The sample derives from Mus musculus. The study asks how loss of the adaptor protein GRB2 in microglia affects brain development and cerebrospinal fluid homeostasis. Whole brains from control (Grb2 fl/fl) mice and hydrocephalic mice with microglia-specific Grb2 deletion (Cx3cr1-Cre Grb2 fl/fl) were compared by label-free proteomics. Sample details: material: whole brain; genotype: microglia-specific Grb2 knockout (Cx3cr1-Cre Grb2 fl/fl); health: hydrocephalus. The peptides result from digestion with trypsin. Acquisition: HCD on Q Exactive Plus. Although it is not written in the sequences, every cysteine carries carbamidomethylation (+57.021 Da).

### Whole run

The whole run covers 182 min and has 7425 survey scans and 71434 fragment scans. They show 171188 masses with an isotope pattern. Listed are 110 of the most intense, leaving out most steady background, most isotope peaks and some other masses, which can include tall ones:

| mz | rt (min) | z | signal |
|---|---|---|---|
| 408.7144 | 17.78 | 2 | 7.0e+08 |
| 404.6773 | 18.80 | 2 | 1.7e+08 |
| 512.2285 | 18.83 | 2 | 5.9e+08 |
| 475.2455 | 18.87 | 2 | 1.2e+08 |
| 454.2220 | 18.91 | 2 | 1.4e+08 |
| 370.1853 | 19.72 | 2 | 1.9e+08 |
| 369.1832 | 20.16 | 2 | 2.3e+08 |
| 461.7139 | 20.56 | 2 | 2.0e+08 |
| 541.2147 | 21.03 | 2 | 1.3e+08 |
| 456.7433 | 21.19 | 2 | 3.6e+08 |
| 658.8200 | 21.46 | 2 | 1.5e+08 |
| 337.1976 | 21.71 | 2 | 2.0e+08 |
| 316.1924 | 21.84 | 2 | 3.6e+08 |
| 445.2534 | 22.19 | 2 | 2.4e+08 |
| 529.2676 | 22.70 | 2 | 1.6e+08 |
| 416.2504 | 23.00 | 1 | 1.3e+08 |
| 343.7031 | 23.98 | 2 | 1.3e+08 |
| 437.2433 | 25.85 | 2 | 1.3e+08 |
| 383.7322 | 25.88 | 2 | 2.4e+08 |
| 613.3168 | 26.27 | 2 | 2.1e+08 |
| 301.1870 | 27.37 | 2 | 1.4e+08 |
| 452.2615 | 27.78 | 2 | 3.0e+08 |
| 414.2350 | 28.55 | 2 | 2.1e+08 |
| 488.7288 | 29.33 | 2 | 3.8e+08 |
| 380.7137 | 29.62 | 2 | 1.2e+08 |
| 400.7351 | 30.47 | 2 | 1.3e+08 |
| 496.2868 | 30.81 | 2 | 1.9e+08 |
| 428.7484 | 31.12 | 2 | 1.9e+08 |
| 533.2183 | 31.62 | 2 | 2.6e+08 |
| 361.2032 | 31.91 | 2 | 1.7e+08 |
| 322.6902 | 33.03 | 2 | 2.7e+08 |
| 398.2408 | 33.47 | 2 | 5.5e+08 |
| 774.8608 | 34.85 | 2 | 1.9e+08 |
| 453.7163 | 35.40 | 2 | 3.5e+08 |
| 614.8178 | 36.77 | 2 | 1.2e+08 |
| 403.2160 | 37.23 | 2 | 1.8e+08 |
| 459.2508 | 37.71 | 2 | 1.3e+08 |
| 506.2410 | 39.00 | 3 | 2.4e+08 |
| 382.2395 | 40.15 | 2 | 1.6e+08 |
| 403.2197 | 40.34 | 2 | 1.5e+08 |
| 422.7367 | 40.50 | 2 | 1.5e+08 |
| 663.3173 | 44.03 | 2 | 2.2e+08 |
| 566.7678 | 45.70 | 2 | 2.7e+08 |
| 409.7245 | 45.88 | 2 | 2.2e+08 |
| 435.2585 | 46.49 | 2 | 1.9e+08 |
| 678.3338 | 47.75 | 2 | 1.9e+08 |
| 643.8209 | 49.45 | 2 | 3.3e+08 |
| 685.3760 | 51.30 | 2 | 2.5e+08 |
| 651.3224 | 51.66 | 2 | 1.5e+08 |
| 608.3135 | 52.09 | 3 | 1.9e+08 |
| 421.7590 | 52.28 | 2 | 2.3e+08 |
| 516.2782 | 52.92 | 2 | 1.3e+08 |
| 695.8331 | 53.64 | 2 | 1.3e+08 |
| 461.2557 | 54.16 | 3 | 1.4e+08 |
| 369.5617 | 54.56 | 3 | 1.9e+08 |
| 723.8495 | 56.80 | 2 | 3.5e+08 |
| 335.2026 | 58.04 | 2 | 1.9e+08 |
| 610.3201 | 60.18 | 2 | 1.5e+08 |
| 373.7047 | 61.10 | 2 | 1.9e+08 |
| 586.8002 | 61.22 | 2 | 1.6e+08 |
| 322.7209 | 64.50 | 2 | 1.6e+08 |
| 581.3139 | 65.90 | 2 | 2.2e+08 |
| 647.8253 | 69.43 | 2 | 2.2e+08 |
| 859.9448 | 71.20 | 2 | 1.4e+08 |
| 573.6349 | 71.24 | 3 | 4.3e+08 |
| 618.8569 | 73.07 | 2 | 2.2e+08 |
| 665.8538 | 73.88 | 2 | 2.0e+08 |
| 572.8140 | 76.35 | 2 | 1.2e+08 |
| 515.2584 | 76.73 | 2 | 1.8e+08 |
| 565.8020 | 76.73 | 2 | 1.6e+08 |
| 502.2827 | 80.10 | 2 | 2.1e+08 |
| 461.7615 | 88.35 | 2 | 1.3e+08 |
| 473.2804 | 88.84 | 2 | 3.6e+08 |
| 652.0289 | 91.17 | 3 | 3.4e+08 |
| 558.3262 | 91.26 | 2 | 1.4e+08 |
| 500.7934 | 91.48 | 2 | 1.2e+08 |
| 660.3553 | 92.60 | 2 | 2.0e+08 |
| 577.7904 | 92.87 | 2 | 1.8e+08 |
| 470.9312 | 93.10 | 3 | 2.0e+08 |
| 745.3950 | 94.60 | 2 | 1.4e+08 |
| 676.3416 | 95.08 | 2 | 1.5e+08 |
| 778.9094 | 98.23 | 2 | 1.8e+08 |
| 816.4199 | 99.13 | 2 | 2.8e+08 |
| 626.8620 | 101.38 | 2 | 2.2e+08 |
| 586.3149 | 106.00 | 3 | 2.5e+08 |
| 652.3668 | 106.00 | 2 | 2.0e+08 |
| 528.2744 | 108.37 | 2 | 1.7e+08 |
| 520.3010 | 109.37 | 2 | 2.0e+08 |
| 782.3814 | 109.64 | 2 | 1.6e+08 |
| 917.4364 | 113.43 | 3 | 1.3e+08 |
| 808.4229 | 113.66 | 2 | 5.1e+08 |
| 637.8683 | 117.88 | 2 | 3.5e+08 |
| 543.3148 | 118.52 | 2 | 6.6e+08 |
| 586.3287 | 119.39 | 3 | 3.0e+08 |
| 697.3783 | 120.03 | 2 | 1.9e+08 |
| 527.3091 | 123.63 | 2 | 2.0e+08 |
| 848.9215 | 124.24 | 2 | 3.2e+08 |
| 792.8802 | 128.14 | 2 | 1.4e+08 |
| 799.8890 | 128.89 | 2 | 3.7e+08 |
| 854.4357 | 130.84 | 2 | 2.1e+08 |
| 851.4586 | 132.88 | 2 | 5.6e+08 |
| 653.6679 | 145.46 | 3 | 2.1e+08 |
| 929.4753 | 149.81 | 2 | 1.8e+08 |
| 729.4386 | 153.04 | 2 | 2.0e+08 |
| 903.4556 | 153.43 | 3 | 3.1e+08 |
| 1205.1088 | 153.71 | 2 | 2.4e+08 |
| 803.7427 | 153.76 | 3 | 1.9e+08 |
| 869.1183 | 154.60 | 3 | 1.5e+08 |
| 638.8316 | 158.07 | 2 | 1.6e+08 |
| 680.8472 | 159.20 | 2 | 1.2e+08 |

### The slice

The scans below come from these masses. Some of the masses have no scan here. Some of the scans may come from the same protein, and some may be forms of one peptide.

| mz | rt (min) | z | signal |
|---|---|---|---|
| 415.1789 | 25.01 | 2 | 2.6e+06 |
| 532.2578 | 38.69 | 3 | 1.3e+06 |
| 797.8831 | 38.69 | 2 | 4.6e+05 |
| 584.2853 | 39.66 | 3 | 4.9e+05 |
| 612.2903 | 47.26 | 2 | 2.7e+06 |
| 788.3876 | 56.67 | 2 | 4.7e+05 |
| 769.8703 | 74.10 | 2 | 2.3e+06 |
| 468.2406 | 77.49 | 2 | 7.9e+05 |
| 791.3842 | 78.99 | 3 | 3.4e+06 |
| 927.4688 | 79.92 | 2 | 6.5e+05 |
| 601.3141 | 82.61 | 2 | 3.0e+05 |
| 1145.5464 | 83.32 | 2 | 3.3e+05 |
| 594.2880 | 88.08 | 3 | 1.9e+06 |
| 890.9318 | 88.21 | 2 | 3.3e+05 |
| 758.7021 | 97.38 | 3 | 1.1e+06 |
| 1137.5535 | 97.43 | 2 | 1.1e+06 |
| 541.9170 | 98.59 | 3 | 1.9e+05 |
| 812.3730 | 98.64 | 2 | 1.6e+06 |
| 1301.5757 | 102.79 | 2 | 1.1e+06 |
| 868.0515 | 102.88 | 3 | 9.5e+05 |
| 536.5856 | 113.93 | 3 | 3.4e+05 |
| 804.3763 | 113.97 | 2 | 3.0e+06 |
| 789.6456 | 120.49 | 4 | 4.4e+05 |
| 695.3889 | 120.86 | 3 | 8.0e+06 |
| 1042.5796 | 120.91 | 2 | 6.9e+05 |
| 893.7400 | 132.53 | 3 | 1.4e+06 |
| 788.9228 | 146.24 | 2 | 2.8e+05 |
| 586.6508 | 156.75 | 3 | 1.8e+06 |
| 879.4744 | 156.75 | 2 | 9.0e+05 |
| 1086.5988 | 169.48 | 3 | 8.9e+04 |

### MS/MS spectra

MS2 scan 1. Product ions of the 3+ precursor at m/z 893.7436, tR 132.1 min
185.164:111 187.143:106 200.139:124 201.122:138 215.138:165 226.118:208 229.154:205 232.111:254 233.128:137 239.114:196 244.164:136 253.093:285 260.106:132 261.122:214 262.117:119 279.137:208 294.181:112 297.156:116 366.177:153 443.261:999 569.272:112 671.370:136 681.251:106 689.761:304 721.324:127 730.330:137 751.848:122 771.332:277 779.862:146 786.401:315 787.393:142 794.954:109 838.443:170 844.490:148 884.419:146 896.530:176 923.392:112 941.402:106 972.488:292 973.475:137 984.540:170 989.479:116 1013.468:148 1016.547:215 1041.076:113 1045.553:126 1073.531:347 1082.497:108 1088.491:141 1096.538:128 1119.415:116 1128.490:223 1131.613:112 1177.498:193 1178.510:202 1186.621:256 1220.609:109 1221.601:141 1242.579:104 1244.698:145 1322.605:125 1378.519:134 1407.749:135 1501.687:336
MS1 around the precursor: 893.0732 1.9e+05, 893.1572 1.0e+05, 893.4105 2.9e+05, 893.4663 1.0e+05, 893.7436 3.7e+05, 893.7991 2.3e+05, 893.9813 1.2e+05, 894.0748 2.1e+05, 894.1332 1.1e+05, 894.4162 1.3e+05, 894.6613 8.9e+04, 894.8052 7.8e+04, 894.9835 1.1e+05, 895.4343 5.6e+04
Proposed peptide: CVNDM(ox)HNFTNEILTWDLDPQAK as its M+2 isotope
Estimated probability: 0.90
Interpreted peaks:
200.139,y2-H2O
201.122,y2-NH3
232.111,a2
260.106,b2
297.156,int PQA
443.261,y4
671.370,y6
681.251,b11-NH3^2
689.761,b11^2
786.401,y7
972.488,y8
1073.531,y9
1186.621,y10
1378.519,b11

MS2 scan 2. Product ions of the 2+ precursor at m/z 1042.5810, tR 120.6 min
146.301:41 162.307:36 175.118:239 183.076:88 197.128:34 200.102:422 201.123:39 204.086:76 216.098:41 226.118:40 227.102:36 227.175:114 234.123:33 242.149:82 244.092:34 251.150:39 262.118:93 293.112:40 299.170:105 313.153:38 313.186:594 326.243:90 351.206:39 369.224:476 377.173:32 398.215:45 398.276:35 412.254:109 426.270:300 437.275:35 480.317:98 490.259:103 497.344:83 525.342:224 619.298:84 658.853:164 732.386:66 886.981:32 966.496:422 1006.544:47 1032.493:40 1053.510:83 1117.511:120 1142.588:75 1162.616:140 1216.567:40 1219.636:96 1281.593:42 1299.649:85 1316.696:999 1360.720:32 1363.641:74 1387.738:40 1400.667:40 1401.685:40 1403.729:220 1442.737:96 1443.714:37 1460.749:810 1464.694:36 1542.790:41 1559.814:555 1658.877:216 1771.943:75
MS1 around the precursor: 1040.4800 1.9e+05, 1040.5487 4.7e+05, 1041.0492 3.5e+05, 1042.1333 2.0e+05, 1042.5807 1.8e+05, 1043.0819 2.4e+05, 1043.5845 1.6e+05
Proposed peptide: AQLLVVGSPGPVPHLELSDR
Estimated probability: 0.99
Interpreted peaks:
175.118,y1
183.076,b2-NH3
197.128,int PV
200.102,b2
201.123,int LS
227.175,int LL
242.149,int QL
251.150,int HL
313.186,b3
326.243,int LLV
377.173,y3
398.276,a4
426.270,b4
490.259,y4
497.344,a5
525.342,b5
619.298,y5
658.853,y12^2
732.386,y6
966.496,y8
1162.616,y10
1219.636,y11
1316.696,y12
1403.729,y13
1442.737,y14-H2O
1443.714,y14-NH3
1460.749,y14
1542.790,y15-NH3
1559.814,y15
1658.877,y16

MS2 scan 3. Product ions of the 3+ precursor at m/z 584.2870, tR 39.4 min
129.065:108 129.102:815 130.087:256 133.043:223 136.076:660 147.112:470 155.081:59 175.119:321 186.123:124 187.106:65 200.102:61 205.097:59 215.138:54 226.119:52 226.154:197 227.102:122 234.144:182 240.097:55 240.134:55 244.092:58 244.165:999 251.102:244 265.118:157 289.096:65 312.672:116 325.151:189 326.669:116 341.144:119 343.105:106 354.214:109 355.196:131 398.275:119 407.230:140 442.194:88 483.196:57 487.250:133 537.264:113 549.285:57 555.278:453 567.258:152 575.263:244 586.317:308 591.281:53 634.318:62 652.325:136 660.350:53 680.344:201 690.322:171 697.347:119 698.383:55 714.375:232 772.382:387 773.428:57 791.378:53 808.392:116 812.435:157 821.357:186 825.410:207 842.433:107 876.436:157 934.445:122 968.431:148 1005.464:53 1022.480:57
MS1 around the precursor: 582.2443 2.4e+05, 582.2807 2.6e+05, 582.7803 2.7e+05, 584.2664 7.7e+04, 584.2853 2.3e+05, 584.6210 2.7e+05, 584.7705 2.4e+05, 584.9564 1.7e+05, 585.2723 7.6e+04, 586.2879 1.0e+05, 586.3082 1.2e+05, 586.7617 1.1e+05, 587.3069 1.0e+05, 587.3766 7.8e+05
Proposed peptide: LPENTPPCQQVDQPK
Estimated probability: 0.99
Interpreted peaks:
129.102,y1-H2O
130.087,y1-NH3
133.043,immonium C(cam)
147.112,y1
226.154,y2-H2O
244.165,y2
341.144,int PEN
354.214,y3-H2O
355.196,y3-NH3
442.194,int PENT
487.250,y4
537.264,b5-H2O
555.278,b5
586.317,y5
634.318,b6-H2O
652.325,b6
697.347,y6-NH3
714.375,y6
825.410,y7-NH3
842.433,y7
Probably mixed in: QACQLCYPK (2+), giving b2 200.102, y3 407.230, y4 567.258, y5 680.344, y7 968.431

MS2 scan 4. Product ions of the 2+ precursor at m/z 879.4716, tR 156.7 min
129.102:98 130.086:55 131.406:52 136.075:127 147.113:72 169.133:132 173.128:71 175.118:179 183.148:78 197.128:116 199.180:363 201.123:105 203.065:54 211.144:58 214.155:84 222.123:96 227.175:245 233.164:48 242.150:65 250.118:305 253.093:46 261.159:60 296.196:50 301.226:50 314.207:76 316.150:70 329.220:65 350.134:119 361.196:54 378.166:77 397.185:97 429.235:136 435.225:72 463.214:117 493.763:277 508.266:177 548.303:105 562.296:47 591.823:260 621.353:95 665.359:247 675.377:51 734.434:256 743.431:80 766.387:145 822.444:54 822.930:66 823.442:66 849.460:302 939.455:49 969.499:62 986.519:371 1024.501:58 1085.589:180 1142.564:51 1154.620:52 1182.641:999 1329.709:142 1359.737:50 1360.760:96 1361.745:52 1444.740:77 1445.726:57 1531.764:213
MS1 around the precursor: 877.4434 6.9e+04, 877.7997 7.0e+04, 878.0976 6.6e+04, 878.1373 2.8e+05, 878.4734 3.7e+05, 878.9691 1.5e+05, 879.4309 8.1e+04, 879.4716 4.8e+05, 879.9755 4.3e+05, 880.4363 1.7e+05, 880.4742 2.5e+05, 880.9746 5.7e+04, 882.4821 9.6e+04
Proposed peptide: LLSDFPVHDLIFWR
Estimated probability: 0.99
Interpreted peaks:
169.133,int PV-CO
173.128,int LS-CO
175.118,y1
197.128,int PV
199.180,a2
201.123,int LS
203.065,int SD
227.175,b2
233.164,int IF-CO
253.093,int HD
261.159,int IF
296.196,b3-H2O
314.207,b3
316.150,int LSD
350.134,int SDF
361.196,y2
429.235,b4
493.763,y7^2
508.266,y3
562.296,int PVHDL
591.823,y9^2
621.353,y4
665.359,y10^2
675.377,int PVHDLI
734.434,y5
766.387,y12^2
822.930,y13^2
849.460,y6
969.499,y7-NH3
986.519,y7
1024.501,b9
1085.589,y8
1182.641,y9
1329.709,y10
1444.740,y11
1531.764,y12

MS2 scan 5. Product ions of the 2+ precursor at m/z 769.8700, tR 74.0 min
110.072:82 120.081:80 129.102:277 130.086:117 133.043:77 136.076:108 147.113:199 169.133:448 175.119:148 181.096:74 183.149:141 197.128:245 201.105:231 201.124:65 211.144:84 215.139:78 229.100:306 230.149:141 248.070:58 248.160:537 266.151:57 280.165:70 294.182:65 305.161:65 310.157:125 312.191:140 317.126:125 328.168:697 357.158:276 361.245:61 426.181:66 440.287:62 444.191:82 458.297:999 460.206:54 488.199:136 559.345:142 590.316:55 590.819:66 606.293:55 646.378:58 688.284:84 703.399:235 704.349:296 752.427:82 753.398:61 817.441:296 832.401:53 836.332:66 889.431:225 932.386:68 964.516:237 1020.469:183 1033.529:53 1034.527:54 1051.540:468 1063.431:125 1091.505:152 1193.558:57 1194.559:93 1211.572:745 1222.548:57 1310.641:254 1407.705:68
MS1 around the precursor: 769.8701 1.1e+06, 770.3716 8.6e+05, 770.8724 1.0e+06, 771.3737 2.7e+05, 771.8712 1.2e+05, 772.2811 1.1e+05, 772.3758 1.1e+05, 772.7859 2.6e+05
Proposed peptide: MPVCSFNGSTPITK
Estimated probability: 0.99
Interpreted peaks:
120.081,immonium F
129.102,y1-H2O
130.086,y1-NH3
133.043,immonium C(cam)
147.113,y1
169.133,int PV-CO
183.149,int PI-CO
197.128,int PV
201.105,a2
211.144,int PI
215.139,int IT
229.100,b2
230.149,y2-H2O
248.070,int CS
248.160,y2
294.182,int TPI-H2O
310.157,b3-H2O
312.191,int TPI
328.168,b3
357.158,int PVC
361.245,y3
440.287,y4-H2O
444.191,int PVCS
458.297,y4
460.206,a4
488.199,b4
559.345,y5
606.293,y11^2
646.378,y6
703.399,y7
704.349,y13^2
817.441,y8
964.516,y9
1033.529,y10-H2O
1034.527,y10-H2O 13C
1051.540,y10
1063.431,b10-H2O
1193.558,y11-H2O
1211.572,y11
1310.641,y12
1407.705,y13
Probably mixed in: MGQMAMGGAMGINNR (2+), giving y1 175.119, b3 317.126, y9 889.431, y10 1020.469, y11 1091.505, y12 1222.548

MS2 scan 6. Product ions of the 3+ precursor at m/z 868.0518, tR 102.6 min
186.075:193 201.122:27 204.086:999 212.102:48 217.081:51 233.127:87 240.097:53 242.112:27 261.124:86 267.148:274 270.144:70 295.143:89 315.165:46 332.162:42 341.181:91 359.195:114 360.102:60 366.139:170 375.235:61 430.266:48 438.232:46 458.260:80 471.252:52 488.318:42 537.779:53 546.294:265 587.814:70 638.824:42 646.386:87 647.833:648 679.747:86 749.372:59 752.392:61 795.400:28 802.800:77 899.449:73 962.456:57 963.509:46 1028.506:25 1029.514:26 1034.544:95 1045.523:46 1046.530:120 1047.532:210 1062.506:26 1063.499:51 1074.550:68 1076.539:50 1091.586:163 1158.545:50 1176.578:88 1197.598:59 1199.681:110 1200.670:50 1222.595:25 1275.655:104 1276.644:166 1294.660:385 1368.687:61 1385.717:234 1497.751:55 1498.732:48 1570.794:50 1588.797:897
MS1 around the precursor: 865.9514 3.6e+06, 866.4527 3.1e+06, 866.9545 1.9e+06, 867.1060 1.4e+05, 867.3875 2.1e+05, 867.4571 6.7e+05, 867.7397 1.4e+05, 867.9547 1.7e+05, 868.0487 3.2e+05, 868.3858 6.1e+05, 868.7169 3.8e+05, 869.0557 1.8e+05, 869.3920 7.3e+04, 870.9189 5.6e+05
Proposed peptide: FFPYANGTLSIR with an N-glycan of about 1216 Da, composition not settled
Estimated probability: 0.90
Interpreted peaks:
186.075,ox HexNAc-H2O
201.122,int LS
204.086,ox HexNAc
233.127,int PY-CO
261.124,int PY
267.148,a2
295.143,b2
332.162,int PYA
366.139,ox HexHexNAc
375.235,y3
488.318,y4
537.779,y10-NH3^2
546.294,y10^2
646.386,y6
1074.550,y10-NH3
1091.586,y10
1385.717,Y0
1588.797,Y1

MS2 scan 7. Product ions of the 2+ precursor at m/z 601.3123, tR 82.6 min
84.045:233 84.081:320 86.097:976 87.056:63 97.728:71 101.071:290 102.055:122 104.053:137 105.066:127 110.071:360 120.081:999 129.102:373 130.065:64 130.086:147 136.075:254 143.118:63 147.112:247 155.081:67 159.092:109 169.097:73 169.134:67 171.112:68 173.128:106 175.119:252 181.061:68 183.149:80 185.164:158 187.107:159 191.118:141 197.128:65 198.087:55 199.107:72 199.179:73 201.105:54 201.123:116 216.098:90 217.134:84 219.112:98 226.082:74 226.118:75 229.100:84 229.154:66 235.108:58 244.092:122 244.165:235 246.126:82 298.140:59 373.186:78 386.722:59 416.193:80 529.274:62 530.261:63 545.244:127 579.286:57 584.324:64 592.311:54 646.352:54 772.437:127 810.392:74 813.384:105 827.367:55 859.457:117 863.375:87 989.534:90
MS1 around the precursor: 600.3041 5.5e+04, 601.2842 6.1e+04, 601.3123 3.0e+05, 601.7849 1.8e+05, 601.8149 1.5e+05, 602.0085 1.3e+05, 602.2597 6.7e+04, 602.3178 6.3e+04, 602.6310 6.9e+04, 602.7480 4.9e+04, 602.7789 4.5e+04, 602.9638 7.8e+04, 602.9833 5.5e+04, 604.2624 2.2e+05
Proposed peptide: QDVSPFGNIPK
Estimated probability: 0.99
Interpreted peaks:
84.045,immonium Q-NH3
84.081,immonium K-NH3
86.097,immonium L/I
87.056,immonium N
101.071,a1
120.081,immonium F
129.102,y1-H2O
130.086,y1-NH3
147.112,y1
216.098,a2
226.082,b2-H2O
244.092,b2
244.165,y2
386.722,y7^2
416.193,int PFGN
529.274,int PFGNI
592.311,prec-H2O^2
772.437,y7
827.367,b8-H2O
859.457,y8

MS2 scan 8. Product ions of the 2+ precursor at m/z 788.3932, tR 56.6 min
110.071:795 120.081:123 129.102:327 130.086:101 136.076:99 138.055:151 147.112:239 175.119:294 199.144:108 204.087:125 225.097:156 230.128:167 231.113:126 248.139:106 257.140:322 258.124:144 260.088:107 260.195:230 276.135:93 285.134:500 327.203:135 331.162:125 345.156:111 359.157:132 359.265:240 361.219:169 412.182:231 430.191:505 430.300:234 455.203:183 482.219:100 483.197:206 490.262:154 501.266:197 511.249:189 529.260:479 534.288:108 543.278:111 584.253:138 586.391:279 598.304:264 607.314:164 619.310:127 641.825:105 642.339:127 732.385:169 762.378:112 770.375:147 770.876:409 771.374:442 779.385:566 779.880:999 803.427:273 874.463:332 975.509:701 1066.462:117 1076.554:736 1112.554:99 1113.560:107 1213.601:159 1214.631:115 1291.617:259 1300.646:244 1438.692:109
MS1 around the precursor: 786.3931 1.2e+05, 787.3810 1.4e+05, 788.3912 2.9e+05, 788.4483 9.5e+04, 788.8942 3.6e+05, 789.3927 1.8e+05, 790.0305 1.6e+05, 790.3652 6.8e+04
Proposed peptide: QFSHTTAALEEVSR
Estimated probability: 0.99
Interpreted peaks:
110.071,immonium H
120.081,immonium F
175.119,y1
225.097,int SH
248.139,a2
258.124,b2-H2O
276.135,b2
345.156,b3-H2O
361.219,y3
482.219,b4-H2O
483.197,b4-NH3
490.262,y4
584.253,b5-NH3
598.304,y11-H2O^2
607.314,y11^2
619.310,y5
641.825,y12-H2O^2
732.385,y6
779.385,prec-H2O^2
779.880,prec-NH3^2
803.427,y7
874.463,y8
975.509,y9
1076.554,y10
1213.601,y11
1300.646,y12

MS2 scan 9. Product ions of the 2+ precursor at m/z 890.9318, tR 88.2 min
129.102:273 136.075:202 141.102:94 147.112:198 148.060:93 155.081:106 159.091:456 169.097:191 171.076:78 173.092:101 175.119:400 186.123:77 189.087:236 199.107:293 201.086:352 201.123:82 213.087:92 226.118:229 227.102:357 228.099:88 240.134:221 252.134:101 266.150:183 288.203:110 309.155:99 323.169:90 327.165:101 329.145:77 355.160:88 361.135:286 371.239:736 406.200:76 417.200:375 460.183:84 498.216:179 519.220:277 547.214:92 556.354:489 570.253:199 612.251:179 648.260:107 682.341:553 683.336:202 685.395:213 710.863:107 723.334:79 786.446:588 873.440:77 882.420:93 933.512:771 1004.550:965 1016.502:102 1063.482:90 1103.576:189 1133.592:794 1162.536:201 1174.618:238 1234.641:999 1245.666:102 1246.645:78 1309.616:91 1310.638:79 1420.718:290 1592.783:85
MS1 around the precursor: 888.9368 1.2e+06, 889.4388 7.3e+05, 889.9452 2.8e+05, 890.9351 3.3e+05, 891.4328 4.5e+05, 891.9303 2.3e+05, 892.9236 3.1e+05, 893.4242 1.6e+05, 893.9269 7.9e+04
Proposed peptide: STGDWTEAFTEGKPVR
Estimated probability: 0.99
Interpreted peaks:
159.091,immonium W
171.076,b2-H2O
173.092,int EA-CO
175.119,y1
186.123,int GK
189.087,b2
201.086,int EA
228.099,b3-H2O
361.135,b4
371.239,y3
460.183,int TGDW
519.220,a5
547.214,b5
556.354,y5
648.260,b6
685.395,y6
710.863,y12^2
786.446,y7
882.420,prec-NH3^2
933.512,y8
1004.550,y9
1133.592,y10
1234.641,y11
1420.718,y12

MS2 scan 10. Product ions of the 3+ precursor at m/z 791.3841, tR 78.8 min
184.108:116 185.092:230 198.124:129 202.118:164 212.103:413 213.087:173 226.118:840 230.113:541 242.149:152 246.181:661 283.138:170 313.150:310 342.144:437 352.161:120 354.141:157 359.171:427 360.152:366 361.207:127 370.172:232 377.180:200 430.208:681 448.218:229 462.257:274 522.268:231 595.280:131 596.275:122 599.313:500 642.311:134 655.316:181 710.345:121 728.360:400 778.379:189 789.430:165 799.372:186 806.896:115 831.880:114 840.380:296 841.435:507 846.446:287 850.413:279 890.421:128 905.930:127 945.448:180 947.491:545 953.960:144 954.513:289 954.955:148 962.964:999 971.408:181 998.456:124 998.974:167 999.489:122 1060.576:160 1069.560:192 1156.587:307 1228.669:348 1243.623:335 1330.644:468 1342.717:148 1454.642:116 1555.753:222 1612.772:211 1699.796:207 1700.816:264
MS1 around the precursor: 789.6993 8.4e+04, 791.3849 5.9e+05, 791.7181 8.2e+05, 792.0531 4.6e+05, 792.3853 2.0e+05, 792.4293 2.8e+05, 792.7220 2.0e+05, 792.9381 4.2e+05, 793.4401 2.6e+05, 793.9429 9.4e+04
Proposed peptide: QTFAPQSGPQSSSDILEHTDVK
Estimated probability: 0.99
Interpreted peaks:
198.124,int PQ-CO
202.118,a2
212.103,b2-H2O
213.087,b2-NH3
226.118,int PQ
230.113,b2
246.181,y2
283.138,int GPQ
313.150,int PQS
354.141,int HTD
359.171,b3-H2O
360.152,b3-NH3
361.207,y3
370.172,int PQSG
377.180,b3
430.208,b4-H2O
448.218,b4
462.257,y4
595.280,int PQSGPQ
599.313,y5
655.316,b6-H2O
710.345,y6-H2O
728.360,y6
778.379,y14^2
799.372,b8-H2O
806.896,y15^2
841.435,y7
850.413,y16^2
905.930,y17-NH3^2
953.960,y18-H2O^2
954.513,y8
962.964,y18^2
1069.560,y9
1156.587,y10
1243.623,y11
1330.644,y12
1555.753,y14
1612.772,y15
1699.796,y16

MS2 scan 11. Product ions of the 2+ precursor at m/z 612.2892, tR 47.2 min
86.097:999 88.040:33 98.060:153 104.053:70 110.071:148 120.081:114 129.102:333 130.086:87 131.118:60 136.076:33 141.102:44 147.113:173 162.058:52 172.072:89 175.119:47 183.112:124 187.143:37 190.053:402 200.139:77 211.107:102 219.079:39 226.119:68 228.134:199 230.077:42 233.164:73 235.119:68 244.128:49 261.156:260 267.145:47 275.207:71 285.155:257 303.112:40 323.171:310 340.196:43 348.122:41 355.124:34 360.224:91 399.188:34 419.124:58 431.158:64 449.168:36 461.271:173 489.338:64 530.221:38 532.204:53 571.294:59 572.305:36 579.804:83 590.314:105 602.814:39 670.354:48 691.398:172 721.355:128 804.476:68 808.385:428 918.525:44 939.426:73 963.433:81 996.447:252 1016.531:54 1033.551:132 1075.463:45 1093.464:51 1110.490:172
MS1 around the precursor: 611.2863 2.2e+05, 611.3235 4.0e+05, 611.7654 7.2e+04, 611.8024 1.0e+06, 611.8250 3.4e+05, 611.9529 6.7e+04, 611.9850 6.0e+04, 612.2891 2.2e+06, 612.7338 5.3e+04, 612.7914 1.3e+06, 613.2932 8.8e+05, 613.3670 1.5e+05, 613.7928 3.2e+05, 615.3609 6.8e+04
Proposed peptide: INGMSMETVNK
Estimated probability: 0.99
Interpreted peaks:
86.097,immonium L/I
104.053,immonium M
129.102,y1-H2O
130.086,y1-NH3
147.113,y1
172.072,int NG
200.139,a2
211.107,b2-NH3
219.079,int MS
228.134,b2
244.128,y2-NH3
261.156,y2
267.145,b3-H2O
285.155,b3
303.112,int NGM
348.122,int SME
360.224,y3
449.168,int SMET
461.271,y4
572.305,y5-H2O
590.314,y5
721.355,y6
808.385,y7
939.426,y8
963.433,b9
996.447,y9
1093.464,y10-NH3
1110.490,y10

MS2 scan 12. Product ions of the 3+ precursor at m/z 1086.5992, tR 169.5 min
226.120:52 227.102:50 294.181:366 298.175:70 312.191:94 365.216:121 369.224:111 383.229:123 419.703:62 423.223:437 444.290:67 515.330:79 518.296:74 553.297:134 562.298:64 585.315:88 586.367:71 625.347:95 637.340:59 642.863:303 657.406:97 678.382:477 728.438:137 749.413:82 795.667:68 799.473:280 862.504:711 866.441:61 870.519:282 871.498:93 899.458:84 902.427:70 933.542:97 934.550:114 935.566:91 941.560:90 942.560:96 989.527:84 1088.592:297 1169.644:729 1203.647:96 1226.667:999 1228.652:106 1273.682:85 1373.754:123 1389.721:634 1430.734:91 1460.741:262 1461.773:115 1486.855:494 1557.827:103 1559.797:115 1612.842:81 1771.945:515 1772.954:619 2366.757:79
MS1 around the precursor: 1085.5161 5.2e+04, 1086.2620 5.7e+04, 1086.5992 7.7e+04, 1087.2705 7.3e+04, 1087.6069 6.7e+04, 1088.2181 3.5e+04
Proposed peptide: SPLPSAPVLPELTAIPLTAYGPMAAAAAAAAVVR
Estimated probability: 0.99
Interpreted peaks:
227.102,int PE
294.181,int PLT-H2O
298.175,b3
312.191,int PLT
383.229,int TAIP
444.290,y4
515.330,y5
553.297,b6
585.315,y13^2
586.367,y6
657.406,y7
728.438,y8
749.413,b8
799.473,y9
862.504,b9
870.519,y10
941.560,y11
942.560,y11 13C
1088.592,b11
1169.644,y13
1226.667,y14
1373.754,b14
1389.721,y15
1460.741,y16
1486.855,b15
1771.945,y19
1772.954,y19 13C

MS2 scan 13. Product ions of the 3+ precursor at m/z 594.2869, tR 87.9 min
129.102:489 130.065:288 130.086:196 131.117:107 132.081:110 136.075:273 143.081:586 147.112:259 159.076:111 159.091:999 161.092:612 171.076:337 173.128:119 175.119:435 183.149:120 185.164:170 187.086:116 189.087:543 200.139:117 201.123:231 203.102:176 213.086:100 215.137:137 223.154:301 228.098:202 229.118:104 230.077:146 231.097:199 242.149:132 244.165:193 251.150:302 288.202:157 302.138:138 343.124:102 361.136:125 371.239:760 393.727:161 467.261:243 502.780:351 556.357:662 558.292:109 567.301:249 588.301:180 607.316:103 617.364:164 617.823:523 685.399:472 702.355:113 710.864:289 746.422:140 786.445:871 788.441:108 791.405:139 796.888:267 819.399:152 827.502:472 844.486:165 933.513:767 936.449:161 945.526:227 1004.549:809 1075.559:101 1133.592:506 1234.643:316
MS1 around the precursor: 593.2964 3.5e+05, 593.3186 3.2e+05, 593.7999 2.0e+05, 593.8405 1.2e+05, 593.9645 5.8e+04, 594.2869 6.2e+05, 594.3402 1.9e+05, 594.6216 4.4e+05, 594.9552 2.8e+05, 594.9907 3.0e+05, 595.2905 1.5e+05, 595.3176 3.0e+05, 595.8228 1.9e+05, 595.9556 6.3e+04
Same neutral mass as scan 9, in a different charge state and at about the same time. Recurring here: scan 9's y5, y6, y7, y8, y9, y10, y11 and y12^2.
Proposed peptide: STGDWTEAFTEGKPVR
Estimated probability: 0.99
Interpreted peaks:
159.076,int TG
159.091,immonium W
161.092,a2
171.076,b2-H2O
175.119,y1
189.087,b2
203.102,int TE-CO
213.086,int TE-H2O
228.098,b3-H2O
231.097,int TE
343.124,b4-H2O
361.136,b4
371.239,y3
393.727,y7^2
467.261,y8^2
502.780,y9^2
556.357,y5
558.292,y10-H2O^2
567.301,y10^2
617.823,y11^2
685.399,y6
702.355,y12-NH3^2
710.864,y12^2
786.445,y7
796.888,y14^2
933.513,y8
1004.549,y9
1133.592,y10
1234.643,y11
Probably mixed in: HLEINPDHPIVETLR (3+), giving b2 251.150, y2 288.202, b5 607.316, y5 617.364, b7 819.399, y7 827.502

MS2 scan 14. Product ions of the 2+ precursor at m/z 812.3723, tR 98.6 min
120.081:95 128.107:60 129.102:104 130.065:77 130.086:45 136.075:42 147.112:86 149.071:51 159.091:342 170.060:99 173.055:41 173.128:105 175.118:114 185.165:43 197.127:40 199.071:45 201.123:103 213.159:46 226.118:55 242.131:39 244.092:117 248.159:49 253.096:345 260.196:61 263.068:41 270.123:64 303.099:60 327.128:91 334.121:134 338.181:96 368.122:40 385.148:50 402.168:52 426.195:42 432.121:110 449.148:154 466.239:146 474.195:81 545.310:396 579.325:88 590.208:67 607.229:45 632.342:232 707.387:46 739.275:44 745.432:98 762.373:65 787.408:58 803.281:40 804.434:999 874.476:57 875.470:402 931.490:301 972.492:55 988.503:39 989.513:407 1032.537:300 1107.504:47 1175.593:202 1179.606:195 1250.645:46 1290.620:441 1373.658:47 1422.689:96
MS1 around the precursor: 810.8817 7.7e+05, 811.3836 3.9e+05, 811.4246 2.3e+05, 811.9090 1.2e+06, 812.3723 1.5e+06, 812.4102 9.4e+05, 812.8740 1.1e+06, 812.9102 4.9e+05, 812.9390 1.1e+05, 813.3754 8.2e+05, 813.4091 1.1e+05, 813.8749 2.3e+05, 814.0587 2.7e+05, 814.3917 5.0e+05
Proposed peptide: WM(ox)DWNAPQIQYR
Estimated probability: 0.99
Interpreted peaks:
136.075,immonium Y
159.091,immonium W
175.118,y1
226.118,int PQ
263.068,int M(ox)D
270.123,b2-CH4SO
334.121,b2
338.181,y2
385.148,b3-CH4SO
449.148,b3
466.239,y3
579.325,y4
707.387,y5
787.408,y6-NH3
803.281,b6-NH3
804.434,y6
875.470,y7
972.492,y8-NH3
989.513,y8
1175.593,y9
1290.620,y10
1373.658,y11-CH4SO

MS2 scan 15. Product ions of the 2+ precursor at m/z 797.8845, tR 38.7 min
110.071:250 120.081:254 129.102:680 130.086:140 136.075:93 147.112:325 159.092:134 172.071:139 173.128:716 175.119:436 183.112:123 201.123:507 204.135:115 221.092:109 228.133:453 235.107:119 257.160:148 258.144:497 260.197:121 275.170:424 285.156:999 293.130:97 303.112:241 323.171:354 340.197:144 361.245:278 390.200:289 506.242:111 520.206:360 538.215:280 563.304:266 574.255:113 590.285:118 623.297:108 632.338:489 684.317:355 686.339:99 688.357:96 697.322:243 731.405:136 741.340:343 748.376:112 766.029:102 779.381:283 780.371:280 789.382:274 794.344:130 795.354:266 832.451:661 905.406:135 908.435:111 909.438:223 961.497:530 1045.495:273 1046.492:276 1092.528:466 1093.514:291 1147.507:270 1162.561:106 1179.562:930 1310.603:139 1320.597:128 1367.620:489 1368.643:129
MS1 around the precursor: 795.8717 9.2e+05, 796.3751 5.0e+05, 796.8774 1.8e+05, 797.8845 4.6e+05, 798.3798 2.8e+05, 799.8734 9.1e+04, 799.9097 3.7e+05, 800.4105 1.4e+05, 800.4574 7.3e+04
Relative to scan 11, this peptide measures about 371.19 Da heavier. The peaks in common include scan 11's b2, b3 and y1. Shifted by that mass: that scan's y2 to 632.338 (y5 here), y3 to 731.405 (y6 here), y4 to 832.451 (y7 here), y5 to 961.497 (y8 here), y6 to 1092.528 (y9 here).
Proposed peptide: INGMSMETVNKDQK
Estimated probability: 0.99
Interpreted peaks:
129.102,y1-H2O
130.086,y1-NH3
147.112,y1
172.071,int NG
173.128,int TV-CO
183.112,int TV-H2O
201.123,int TV
228.133,b2
257.160,a3
258.144,y2-NH3
275.170,y2
285.156,b3
303.112,int NGM
390.200,y3
590.285,y10^2
632.338,y5
684.317,y12^2
731.405,y6
741.340,y13^2
832.451,y7
961.497,y8
1092.528,y9
1179.562,y10
1310.603,y11
1320.597,b12
1367.620,y12

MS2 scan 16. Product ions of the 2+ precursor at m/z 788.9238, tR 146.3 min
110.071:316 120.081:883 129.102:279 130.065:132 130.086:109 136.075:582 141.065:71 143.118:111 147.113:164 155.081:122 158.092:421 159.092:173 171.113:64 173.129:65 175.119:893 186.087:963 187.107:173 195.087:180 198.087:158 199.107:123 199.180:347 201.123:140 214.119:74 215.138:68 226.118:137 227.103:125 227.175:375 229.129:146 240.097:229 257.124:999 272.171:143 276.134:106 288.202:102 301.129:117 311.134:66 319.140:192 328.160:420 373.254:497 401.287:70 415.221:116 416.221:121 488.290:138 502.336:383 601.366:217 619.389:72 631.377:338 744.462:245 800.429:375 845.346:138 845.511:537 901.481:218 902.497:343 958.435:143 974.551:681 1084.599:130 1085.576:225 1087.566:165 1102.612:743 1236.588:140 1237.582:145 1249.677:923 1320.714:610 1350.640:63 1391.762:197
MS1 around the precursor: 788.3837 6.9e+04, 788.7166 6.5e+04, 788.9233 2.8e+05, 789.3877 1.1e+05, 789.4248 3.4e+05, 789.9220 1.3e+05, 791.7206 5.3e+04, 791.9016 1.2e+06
Proposed peptide: NAAAFQETLETLIR
Estimated probability: 0.99
Interpreted peaks:
120.081,immonium F
158.092,a2
175.119,y1
186.087,b2
199.180,int LI-CO
214.119,int AAA
215.138,int TL
227.175,int LI
229.129,a3
240.097,b3-NH3
257.124,b3
276.134,int FQ
288.202,y2
311.134,b4-NH3
328.160,b4
401.287,y3
502.336,y4
631.377,y5
744.462,y6
845.511,y7
974.551,y8
1084.599,y9-H2O
1085.576,y9-NH3
1102.612,y9
1249.677,y10
1320.714,y11
1391.762,y12

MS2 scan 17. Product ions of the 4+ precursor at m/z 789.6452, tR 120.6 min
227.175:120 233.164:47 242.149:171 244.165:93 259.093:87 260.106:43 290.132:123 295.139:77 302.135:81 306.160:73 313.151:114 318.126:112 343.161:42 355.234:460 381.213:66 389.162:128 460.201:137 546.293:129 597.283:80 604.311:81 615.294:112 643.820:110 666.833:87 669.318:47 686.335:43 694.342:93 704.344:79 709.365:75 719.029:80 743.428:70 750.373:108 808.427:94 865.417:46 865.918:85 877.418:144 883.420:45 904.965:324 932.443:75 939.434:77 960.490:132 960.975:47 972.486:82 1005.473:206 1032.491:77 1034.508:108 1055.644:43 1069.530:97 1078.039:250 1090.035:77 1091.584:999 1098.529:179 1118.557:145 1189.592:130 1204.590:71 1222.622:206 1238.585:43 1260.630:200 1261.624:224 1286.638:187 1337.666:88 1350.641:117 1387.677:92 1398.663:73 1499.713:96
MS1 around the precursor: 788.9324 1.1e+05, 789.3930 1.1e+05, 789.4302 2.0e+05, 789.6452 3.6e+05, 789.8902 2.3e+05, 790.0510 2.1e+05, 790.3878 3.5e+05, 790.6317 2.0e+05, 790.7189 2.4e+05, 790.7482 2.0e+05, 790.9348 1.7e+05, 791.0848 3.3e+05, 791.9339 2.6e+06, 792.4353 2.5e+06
Proposed peptide: SLEGEVASQVPNTLNEVTPEKLDMTNNPK as its M+1 isotope
Estimated probability: 0.90
Interpreted peaks:
244.165,y2
295.139,int PNT-H2O
313.151,int PNT
343.161,int NEV
597.283,b6-H2O
615.294,b6
643.820,y11^2
669.318,int PNTLNE
686.335,b7
694.342,y12^2
704.344,y6
719.029,y19^3
865.417,y15^2
865.918,y15^2 13C
883.420,b9-H2O
932.443,y8
972.486,y17^2
1069.530,y19-NH3^2
1078.039,y19^2
1118.557,y20-H2O^2
1189.592,y10
1261.624,y23-H2O^2
1286.638,y11
1387.677,y12

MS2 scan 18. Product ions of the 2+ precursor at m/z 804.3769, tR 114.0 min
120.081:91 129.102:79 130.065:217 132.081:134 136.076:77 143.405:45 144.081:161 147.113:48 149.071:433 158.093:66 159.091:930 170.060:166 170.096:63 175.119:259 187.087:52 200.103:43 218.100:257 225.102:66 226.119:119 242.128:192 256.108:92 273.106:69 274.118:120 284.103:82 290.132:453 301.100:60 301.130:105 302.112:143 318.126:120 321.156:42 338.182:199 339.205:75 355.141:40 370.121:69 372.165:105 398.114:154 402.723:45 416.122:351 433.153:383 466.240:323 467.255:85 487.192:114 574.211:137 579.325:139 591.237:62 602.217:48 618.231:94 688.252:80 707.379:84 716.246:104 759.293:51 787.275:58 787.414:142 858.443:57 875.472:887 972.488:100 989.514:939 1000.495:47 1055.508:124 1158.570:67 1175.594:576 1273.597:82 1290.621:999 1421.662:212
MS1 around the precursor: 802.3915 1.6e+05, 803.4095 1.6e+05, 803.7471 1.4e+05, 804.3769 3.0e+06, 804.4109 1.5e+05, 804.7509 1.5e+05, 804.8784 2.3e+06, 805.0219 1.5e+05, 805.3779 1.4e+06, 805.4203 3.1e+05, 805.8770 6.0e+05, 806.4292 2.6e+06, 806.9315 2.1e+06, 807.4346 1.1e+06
Against scan 14, this peptide measures about 15.99 Da lighter. Shared peaks include scan 14's y2, y3, y4, y5, y7, y8, y9 and y10. Moved by the same mass: that scan's b2 to 318.126, b3 to 433.153.
Proposed peptide: WMDWNAPQIQYR
Estimated probability: 0.99
Interpreted peaks:
136.076,immonium Y
158.093,y1-NH3
159.091,immonium W
175.119,y1
226.119,int PQ
274.118,int DW-CO
290.132,a2
301.130,int WN
302.112,int DW
318.126,b2
321.156,y2-NH3
338.182,y2
339.205,int PQI
372.165,int WNA
402.723,y6^2
433.153,b3
466.240,y3
487.192,int DWNA
579.325,y4
707.379,y5
716.246,b5-NH3
787.414,y6-NH3
858.443,y7-NH3
875.472,y7
972.488,y8-NH3
989.514,y8
1158.570,y9-NH3
1175.594,y9
1273.597,y10-NH3
1290.621,y10
1421.662,y11

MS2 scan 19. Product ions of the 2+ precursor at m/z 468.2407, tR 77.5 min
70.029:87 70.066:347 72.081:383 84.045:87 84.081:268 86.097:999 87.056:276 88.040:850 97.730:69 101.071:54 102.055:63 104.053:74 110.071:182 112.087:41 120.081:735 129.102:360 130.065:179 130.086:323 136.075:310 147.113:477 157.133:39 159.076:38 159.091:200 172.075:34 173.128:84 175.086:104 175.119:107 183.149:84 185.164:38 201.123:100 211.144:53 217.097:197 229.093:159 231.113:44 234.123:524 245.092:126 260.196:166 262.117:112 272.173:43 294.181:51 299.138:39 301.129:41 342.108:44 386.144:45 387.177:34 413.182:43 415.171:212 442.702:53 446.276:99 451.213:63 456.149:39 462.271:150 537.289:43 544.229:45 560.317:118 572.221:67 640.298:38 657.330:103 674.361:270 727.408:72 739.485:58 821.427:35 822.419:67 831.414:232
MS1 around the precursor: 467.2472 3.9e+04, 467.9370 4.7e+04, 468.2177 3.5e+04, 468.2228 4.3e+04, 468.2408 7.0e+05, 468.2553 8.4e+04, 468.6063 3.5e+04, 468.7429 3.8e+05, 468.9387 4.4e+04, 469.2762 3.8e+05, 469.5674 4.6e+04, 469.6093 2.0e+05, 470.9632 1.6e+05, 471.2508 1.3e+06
Proposed peptide: NFNNWIK
Estimated probability: 0.99
Interpreted peaks:
84.081,immonium K-NH3
86.097,immonium L/I
87.056,a1
120.081,immonium F
129.102,y1-H2O
130.086,y1-NH3
147.113,y1
159.091,immonium W
229.093,int NN
234.123,a2
245.092,b2-NH3
260.196,y2
262.117,b2
301.129,int NW
415.171,int NNW
446.276,y3
560.317,y4
657.330,y5-NH3
674.361,y5
821.427,y6

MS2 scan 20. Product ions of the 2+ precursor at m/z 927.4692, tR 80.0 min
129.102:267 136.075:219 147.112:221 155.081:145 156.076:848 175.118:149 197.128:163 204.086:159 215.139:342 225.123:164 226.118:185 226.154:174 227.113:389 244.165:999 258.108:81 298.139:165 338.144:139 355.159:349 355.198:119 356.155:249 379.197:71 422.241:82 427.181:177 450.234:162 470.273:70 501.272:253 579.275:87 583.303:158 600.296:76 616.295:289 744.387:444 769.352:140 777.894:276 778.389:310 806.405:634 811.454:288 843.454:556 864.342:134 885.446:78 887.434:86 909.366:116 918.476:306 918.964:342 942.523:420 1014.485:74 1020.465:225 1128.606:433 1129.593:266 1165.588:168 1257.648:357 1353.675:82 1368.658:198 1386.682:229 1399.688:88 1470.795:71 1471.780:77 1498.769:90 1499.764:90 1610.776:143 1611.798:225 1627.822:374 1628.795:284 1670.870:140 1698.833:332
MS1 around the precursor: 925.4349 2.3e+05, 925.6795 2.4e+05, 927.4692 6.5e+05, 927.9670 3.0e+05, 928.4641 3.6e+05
Proposed peptide: EIGPAEEWVVKDQEPK
Estimated probability: 0.99
Interpreted peaks:
129.102,y1-H2O
147.112,y1
155.081,int GP
215.139,a2
225.123,b2-H2O
226.118,int GPA
226.154,y2-H2O
244.165,y2
258.108,int QE
298.139,int PAE
355.159,int QEP
355.198,y3-H2O
379.197,b4-H2O
427.181,int PAEE
450.234,b5-H2O
501.272,y4
579.275,b6-H2O
616.295,y5
744.387,y6
777.894,y13^2
778.389,y13^2 13C
806.405,y14^2
843.454,y7
918.476,prec-H2O^2
918.964,prec-NH3^2
942.523,y8
1128.606,y9
1257.648,y10
1353.675,b12
1368.658,y11-H2O
1386.682,y11
1610.776,b14
1611.798,y14

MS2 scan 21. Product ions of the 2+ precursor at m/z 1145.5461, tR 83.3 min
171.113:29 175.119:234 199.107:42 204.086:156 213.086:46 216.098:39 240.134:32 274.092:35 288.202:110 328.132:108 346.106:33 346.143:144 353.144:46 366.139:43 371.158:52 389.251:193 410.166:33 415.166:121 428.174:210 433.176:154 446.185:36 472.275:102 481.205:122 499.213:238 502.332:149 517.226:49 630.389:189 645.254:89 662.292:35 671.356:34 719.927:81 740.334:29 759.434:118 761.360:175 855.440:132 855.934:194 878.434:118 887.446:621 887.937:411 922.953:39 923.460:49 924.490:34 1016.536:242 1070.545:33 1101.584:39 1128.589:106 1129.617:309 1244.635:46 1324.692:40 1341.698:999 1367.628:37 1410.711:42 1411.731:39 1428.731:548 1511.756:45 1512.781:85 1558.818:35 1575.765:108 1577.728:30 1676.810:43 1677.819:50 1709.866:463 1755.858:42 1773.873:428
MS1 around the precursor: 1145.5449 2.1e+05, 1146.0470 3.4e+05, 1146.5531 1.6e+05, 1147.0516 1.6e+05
Proposed peptide: ETTGGAPTM(ox)SPDLEQEQLTIR
Estimated probability: 0.99
Interpreted peaks:
171.113,int PT-CO
175.119,y1
199.107,int PT
213.086,b2-H2O
216.098,int TGG
288.202,y2
328.132,int PTM(ox)-H2O
346.143,int PTM(ox)
371.158,b4-H2O
389.251,y3
428.174,b5-H2O
433.176,int PTM(ox)S
446.185,b5
499.213,b6-H2O
502.332,y4
517.226,b6
630.389,y5
645.254,int PTM(ox)SPD
671.356,y11^2
759.434,y6
878.434,y15-H2O^2
922.953,y16^2
923.460,y16^2 13C
1016.536,y8
1129.617,y9
1244.635,y10
1341.698,y11
1410.711,y12-H2O
1428.731,y12
1575.765,y13
1676.810,y14
1677.819,y14 13C
1709.866,y15-CH4SO
1755.858,y15-H2O
1773.873,y15

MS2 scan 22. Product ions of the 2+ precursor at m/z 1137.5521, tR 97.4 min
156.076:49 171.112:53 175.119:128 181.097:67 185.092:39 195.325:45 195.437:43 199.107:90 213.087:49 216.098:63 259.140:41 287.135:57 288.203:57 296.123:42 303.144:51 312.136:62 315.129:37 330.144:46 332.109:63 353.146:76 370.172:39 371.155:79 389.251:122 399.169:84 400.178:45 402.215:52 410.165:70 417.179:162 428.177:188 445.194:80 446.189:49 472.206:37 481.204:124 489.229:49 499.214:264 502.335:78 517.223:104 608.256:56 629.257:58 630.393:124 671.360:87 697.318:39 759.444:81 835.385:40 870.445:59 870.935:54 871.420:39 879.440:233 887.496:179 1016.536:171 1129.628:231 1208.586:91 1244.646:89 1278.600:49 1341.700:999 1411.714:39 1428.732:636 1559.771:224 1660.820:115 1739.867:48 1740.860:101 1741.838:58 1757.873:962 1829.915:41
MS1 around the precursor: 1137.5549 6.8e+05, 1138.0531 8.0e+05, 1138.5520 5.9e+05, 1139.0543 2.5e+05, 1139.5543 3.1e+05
Against scan 21, this peptide measures about 15.99 Da lighter. The peaks in common include that scan's y4, y5, y8, y9, y10, y11, y11^2 and y12. Shifted by that mass: that scan's y13 to 1559.771, y14 to 1660.820, y15 to 1757.873.
Proposed peptide: ETTGGAPTMSPDLEQEQLTIR
Estimated probability: 0.99
Interpreted peaks:
171.112,int PT-CO
175.119,y1
181.097,int PT-H2O
185.092,int SP
199.107,int PT
213.087,b2-H2O
216.098,int TGG
287.135,int TGGA
288.203,y2
371.155,b4-H2O
389.251,y3
417.179,int PTMS
428.177,b5-H2O
446.189,b5
489.229,a6
499.214,b6-H2O
502.335,y4
517.223,b6
629.257,int PTMSPD
630.393,y5
671.360,y11^2
697.318,b8-H2O
870.935,y15-NH3^2
879.440,y15^2
887.496,y7
1016.536,y8
1129.628,y9
1244.646,y10
1341.700,y11
1411.714,y12-NH3
1428.732,y12
1559.771,y13
1660.820,y14
1739.867,y15-H2O
1740.860,y15-NH3
1757.873,y15

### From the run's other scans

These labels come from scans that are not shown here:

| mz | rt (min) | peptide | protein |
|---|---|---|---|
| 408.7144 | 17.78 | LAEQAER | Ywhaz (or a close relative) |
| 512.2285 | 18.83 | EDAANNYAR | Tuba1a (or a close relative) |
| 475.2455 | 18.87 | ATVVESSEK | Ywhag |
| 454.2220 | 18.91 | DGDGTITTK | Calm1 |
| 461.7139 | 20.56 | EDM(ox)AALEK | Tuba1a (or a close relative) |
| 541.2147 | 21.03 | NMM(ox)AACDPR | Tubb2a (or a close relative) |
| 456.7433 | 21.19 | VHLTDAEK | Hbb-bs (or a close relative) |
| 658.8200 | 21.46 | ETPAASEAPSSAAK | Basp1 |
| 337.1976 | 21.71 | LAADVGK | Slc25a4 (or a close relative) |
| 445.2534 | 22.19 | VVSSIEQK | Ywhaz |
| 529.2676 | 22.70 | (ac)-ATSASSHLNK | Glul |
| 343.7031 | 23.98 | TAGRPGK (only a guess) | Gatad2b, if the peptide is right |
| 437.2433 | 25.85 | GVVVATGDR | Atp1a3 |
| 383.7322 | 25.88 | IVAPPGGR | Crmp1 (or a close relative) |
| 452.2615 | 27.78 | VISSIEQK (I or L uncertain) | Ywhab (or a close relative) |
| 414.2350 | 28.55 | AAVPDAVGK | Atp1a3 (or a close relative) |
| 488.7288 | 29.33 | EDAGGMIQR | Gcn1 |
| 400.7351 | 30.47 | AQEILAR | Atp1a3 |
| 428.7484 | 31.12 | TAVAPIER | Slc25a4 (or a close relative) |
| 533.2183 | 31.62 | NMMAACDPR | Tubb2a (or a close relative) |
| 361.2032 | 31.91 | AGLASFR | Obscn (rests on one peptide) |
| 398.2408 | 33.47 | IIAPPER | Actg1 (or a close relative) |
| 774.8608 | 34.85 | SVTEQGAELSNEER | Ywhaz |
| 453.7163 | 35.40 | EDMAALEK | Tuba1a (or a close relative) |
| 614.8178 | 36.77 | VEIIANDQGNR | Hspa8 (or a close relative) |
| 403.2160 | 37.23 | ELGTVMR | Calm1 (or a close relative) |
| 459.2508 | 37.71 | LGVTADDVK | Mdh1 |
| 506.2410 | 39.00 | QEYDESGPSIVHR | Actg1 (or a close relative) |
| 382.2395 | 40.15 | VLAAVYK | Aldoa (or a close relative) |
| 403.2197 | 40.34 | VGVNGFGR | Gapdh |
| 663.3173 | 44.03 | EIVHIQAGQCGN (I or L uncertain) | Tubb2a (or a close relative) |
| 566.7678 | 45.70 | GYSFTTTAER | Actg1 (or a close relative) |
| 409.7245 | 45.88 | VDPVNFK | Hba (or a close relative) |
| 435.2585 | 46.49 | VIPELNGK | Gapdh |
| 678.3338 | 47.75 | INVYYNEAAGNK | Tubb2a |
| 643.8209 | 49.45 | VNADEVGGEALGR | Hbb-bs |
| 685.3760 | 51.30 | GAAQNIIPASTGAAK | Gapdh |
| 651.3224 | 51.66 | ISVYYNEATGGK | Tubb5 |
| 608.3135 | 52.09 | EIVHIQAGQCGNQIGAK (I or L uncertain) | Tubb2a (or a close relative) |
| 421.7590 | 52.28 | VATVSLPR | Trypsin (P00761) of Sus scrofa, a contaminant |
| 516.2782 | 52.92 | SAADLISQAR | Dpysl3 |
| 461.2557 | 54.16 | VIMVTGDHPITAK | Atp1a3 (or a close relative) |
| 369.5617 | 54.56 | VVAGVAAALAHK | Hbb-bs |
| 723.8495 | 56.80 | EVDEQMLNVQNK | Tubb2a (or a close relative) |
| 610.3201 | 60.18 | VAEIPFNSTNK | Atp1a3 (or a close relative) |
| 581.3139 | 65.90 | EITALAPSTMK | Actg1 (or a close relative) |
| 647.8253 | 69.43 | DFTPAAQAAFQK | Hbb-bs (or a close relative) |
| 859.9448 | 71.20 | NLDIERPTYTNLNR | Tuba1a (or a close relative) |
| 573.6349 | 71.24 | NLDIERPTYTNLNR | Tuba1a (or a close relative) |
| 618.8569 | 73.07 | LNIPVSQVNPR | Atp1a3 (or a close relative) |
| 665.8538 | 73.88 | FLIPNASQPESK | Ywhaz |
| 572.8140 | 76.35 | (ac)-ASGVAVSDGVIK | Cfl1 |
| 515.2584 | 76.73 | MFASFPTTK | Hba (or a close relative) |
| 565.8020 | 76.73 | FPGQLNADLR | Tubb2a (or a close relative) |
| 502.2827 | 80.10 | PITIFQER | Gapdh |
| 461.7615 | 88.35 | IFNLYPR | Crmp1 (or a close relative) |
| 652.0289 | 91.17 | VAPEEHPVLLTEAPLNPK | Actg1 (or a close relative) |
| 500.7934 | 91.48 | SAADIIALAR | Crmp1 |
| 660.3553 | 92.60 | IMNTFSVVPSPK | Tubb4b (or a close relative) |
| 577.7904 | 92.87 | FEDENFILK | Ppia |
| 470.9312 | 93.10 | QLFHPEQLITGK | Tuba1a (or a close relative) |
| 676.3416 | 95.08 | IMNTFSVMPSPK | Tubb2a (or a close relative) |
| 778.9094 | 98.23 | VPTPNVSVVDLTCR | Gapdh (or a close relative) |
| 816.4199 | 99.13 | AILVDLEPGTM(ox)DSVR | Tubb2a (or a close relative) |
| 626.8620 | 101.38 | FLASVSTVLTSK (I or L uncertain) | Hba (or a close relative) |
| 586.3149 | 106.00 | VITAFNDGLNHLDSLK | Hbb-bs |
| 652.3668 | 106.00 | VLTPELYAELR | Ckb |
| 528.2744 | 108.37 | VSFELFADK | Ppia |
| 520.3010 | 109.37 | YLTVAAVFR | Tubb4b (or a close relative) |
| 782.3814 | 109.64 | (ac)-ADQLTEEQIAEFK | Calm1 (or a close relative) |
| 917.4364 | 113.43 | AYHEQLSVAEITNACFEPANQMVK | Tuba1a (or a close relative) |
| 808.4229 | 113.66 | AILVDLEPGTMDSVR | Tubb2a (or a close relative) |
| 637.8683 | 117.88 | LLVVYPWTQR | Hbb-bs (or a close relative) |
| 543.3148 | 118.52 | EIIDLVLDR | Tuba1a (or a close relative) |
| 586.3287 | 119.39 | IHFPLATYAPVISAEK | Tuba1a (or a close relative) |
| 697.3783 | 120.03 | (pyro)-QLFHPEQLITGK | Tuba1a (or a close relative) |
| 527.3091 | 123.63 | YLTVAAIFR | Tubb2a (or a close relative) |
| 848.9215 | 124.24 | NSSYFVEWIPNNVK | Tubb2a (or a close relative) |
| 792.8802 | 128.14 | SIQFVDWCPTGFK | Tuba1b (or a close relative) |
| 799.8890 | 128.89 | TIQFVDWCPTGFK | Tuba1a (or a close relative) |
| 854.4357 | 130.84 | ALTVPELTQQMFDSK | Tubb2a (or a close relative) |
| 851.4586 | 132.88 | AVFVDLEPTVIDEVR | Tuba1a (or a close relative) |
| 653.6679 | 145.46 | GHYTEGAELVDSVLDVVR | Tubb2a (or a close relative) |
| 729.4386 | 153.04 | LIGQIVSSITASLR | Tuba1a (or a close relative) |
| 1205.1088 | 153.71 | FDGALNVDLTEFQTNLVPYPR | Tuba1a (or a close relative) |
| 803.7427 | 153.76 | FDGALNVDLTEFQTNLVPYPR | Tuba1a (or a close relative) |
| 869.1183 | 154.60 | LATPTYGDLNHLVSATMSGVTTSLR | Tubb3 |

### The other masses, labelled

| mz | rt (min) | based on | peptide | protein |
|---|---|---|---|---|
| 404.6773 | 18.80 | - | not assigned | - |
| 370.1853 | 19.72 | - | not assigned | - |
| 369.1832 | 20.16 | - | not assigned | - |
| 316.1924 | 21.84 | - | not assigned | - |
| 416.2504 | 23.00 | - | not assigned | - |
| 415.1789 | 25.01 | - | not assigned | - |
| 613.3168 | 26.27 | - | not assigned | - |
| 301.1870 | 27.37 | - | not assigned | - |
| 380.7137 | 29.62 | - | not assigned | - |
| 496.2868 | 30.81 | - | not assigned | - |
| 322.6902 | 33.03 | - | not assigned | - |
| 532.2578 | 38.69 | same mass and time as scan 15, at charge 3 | INGMSMETVNKDQK | L1cam |
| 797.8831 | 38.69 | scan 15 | INGMSMETVNKDQK | L1cam |
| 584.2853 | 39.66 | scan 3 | LPENTPPCQQVDQPK | Rnmt |
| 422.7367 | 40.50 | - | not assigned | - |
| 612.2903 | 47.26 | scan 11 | INGMSMETVNK | L1cam |
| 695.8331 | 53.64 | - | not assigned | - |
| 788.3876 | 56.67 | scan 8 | QFSHTTAALEEVSR | Rtn3 |
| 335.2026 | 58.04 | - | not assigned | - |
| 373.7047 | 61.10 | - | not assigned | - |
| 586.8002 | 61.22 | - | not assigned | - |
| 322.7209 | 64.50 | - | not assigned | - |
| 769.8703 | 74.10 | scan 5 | MPVCSFNGSTPITK | Rtn3 |
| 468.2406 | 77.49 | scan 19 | NFNNWIK | Rnmt |
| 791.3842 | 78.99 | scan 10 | QTFAPQSGPQSSSDILEHTDVK | Rtn3 |
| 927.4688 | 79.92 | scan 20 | EIGPAEEWVVKDQEPK | Rtn3 |
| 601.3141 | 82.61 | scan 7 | QDVSPFGNIPK | Gpc5 |
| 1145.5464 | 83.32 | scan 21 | ETTGGAPTM(ox)SPDLEQEQLTIR | Rtn3 |
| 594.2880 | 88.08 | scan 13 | STGDWTEAFTEGKPVR | Rtn3 |
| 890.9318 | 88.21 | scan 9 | STGDWTEAFTEGKPVR | Rtn3 |
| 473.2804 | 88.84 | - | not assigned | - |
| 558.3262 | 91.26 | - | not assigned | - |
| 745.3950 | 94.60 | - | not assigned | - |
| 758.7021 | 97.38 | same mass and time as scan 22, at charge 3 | ETTGGAPTMSPDLEQEQLTIR | Rtn3 |
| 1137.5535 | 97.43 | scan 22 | ETTGGAPTMSPDLEQEQLTIR | Rtn3 |
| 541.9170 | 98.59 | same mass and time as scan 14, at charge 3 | WM(ox)DWNAPQIQYR | L1cam |
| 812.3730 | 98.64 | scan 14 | WM(ox)DWNAPQIQYR | L1cam |
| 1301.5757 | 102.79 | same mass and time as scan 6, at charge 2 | FFPYANGTLSIR plus an N-glycan near 1216 Da; its composition is open | L1cam |
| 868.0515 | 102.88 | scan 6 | FFPYANGTLSIR carrying about 1216 Da of N-glycan of unsettled composition | L1cam |
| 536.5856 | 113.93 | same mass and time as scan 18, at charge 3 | WMDWNAPQIQYR | L1cam |
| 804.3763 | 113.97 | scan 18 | WMDWNAPQIQYR | L1cam |
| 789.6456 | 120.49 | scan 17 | SLEGEVASQVPNTLNEVTPEKLDMTNNPK as its M+1 isotope | Rtn3 |
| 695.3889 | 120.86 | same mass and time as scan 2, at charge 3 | AQLLVVGSPGPVPHLELSDR | L1cam |
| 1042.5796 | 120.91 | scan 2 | AQLLVVGSPGPVPHLELSDR | L1cam |
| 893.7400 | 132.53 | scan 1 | CVNDM(ox)HNFTNEILTWDLDPQAK as its M+2 isotope | Rtn3 |
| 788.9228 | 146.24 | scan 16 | NAAAFQETLETLIR | Gpc5 |
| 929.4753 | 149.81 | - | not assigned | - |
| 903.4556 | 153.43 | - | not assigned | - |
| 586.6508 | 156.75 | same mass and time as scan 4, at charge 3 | LLSDFPVHDLIFWR | Rtn3 |
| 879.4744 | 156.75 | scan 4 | LLSDFPVHDLIFWR | Rtn3 |
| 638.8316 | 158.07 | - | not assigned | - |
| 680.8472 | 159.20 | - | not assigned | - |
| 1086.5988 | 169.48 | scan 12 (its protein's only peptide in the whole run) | SPLPSAPVLPELTAIPLTAYGPMAAAAAAAAVVR | Msi1 (rests on one peptide) |

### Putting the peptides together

- Scans 1, 4, 5, 8, 9, 10, 13, 17, 20, 21 and 22: 9 peptides of Reticulon-3 (Rtn3, Q9ES97). These scans cover residues 172-187, 301-336, 373-402, 529-557, 664-684, 710-731 and 770-783 of its 964 residues.
- Scans 2, 6, 11, 14, 15 and 18: 5 peptides of Neural cell adhesion molecule L1 (L1cam, P11627). These scans cover residues 367-380, 473-484, 603-622 and 739-750 of its 1260 residues.
- Scans 3 and 19: 2 peptides of mRNA cap guanine-N(7) methyltransferase (Rnmt, Q9D0L8). These scans cover residues 30-44 and 163-169 of its 465 residues.
- Scans 7 and 16: 2 peptides of Glypican-5 (Gpc5, Q8CAL5). These scans cover residues 103-116 and 199-209 of its 572 residues.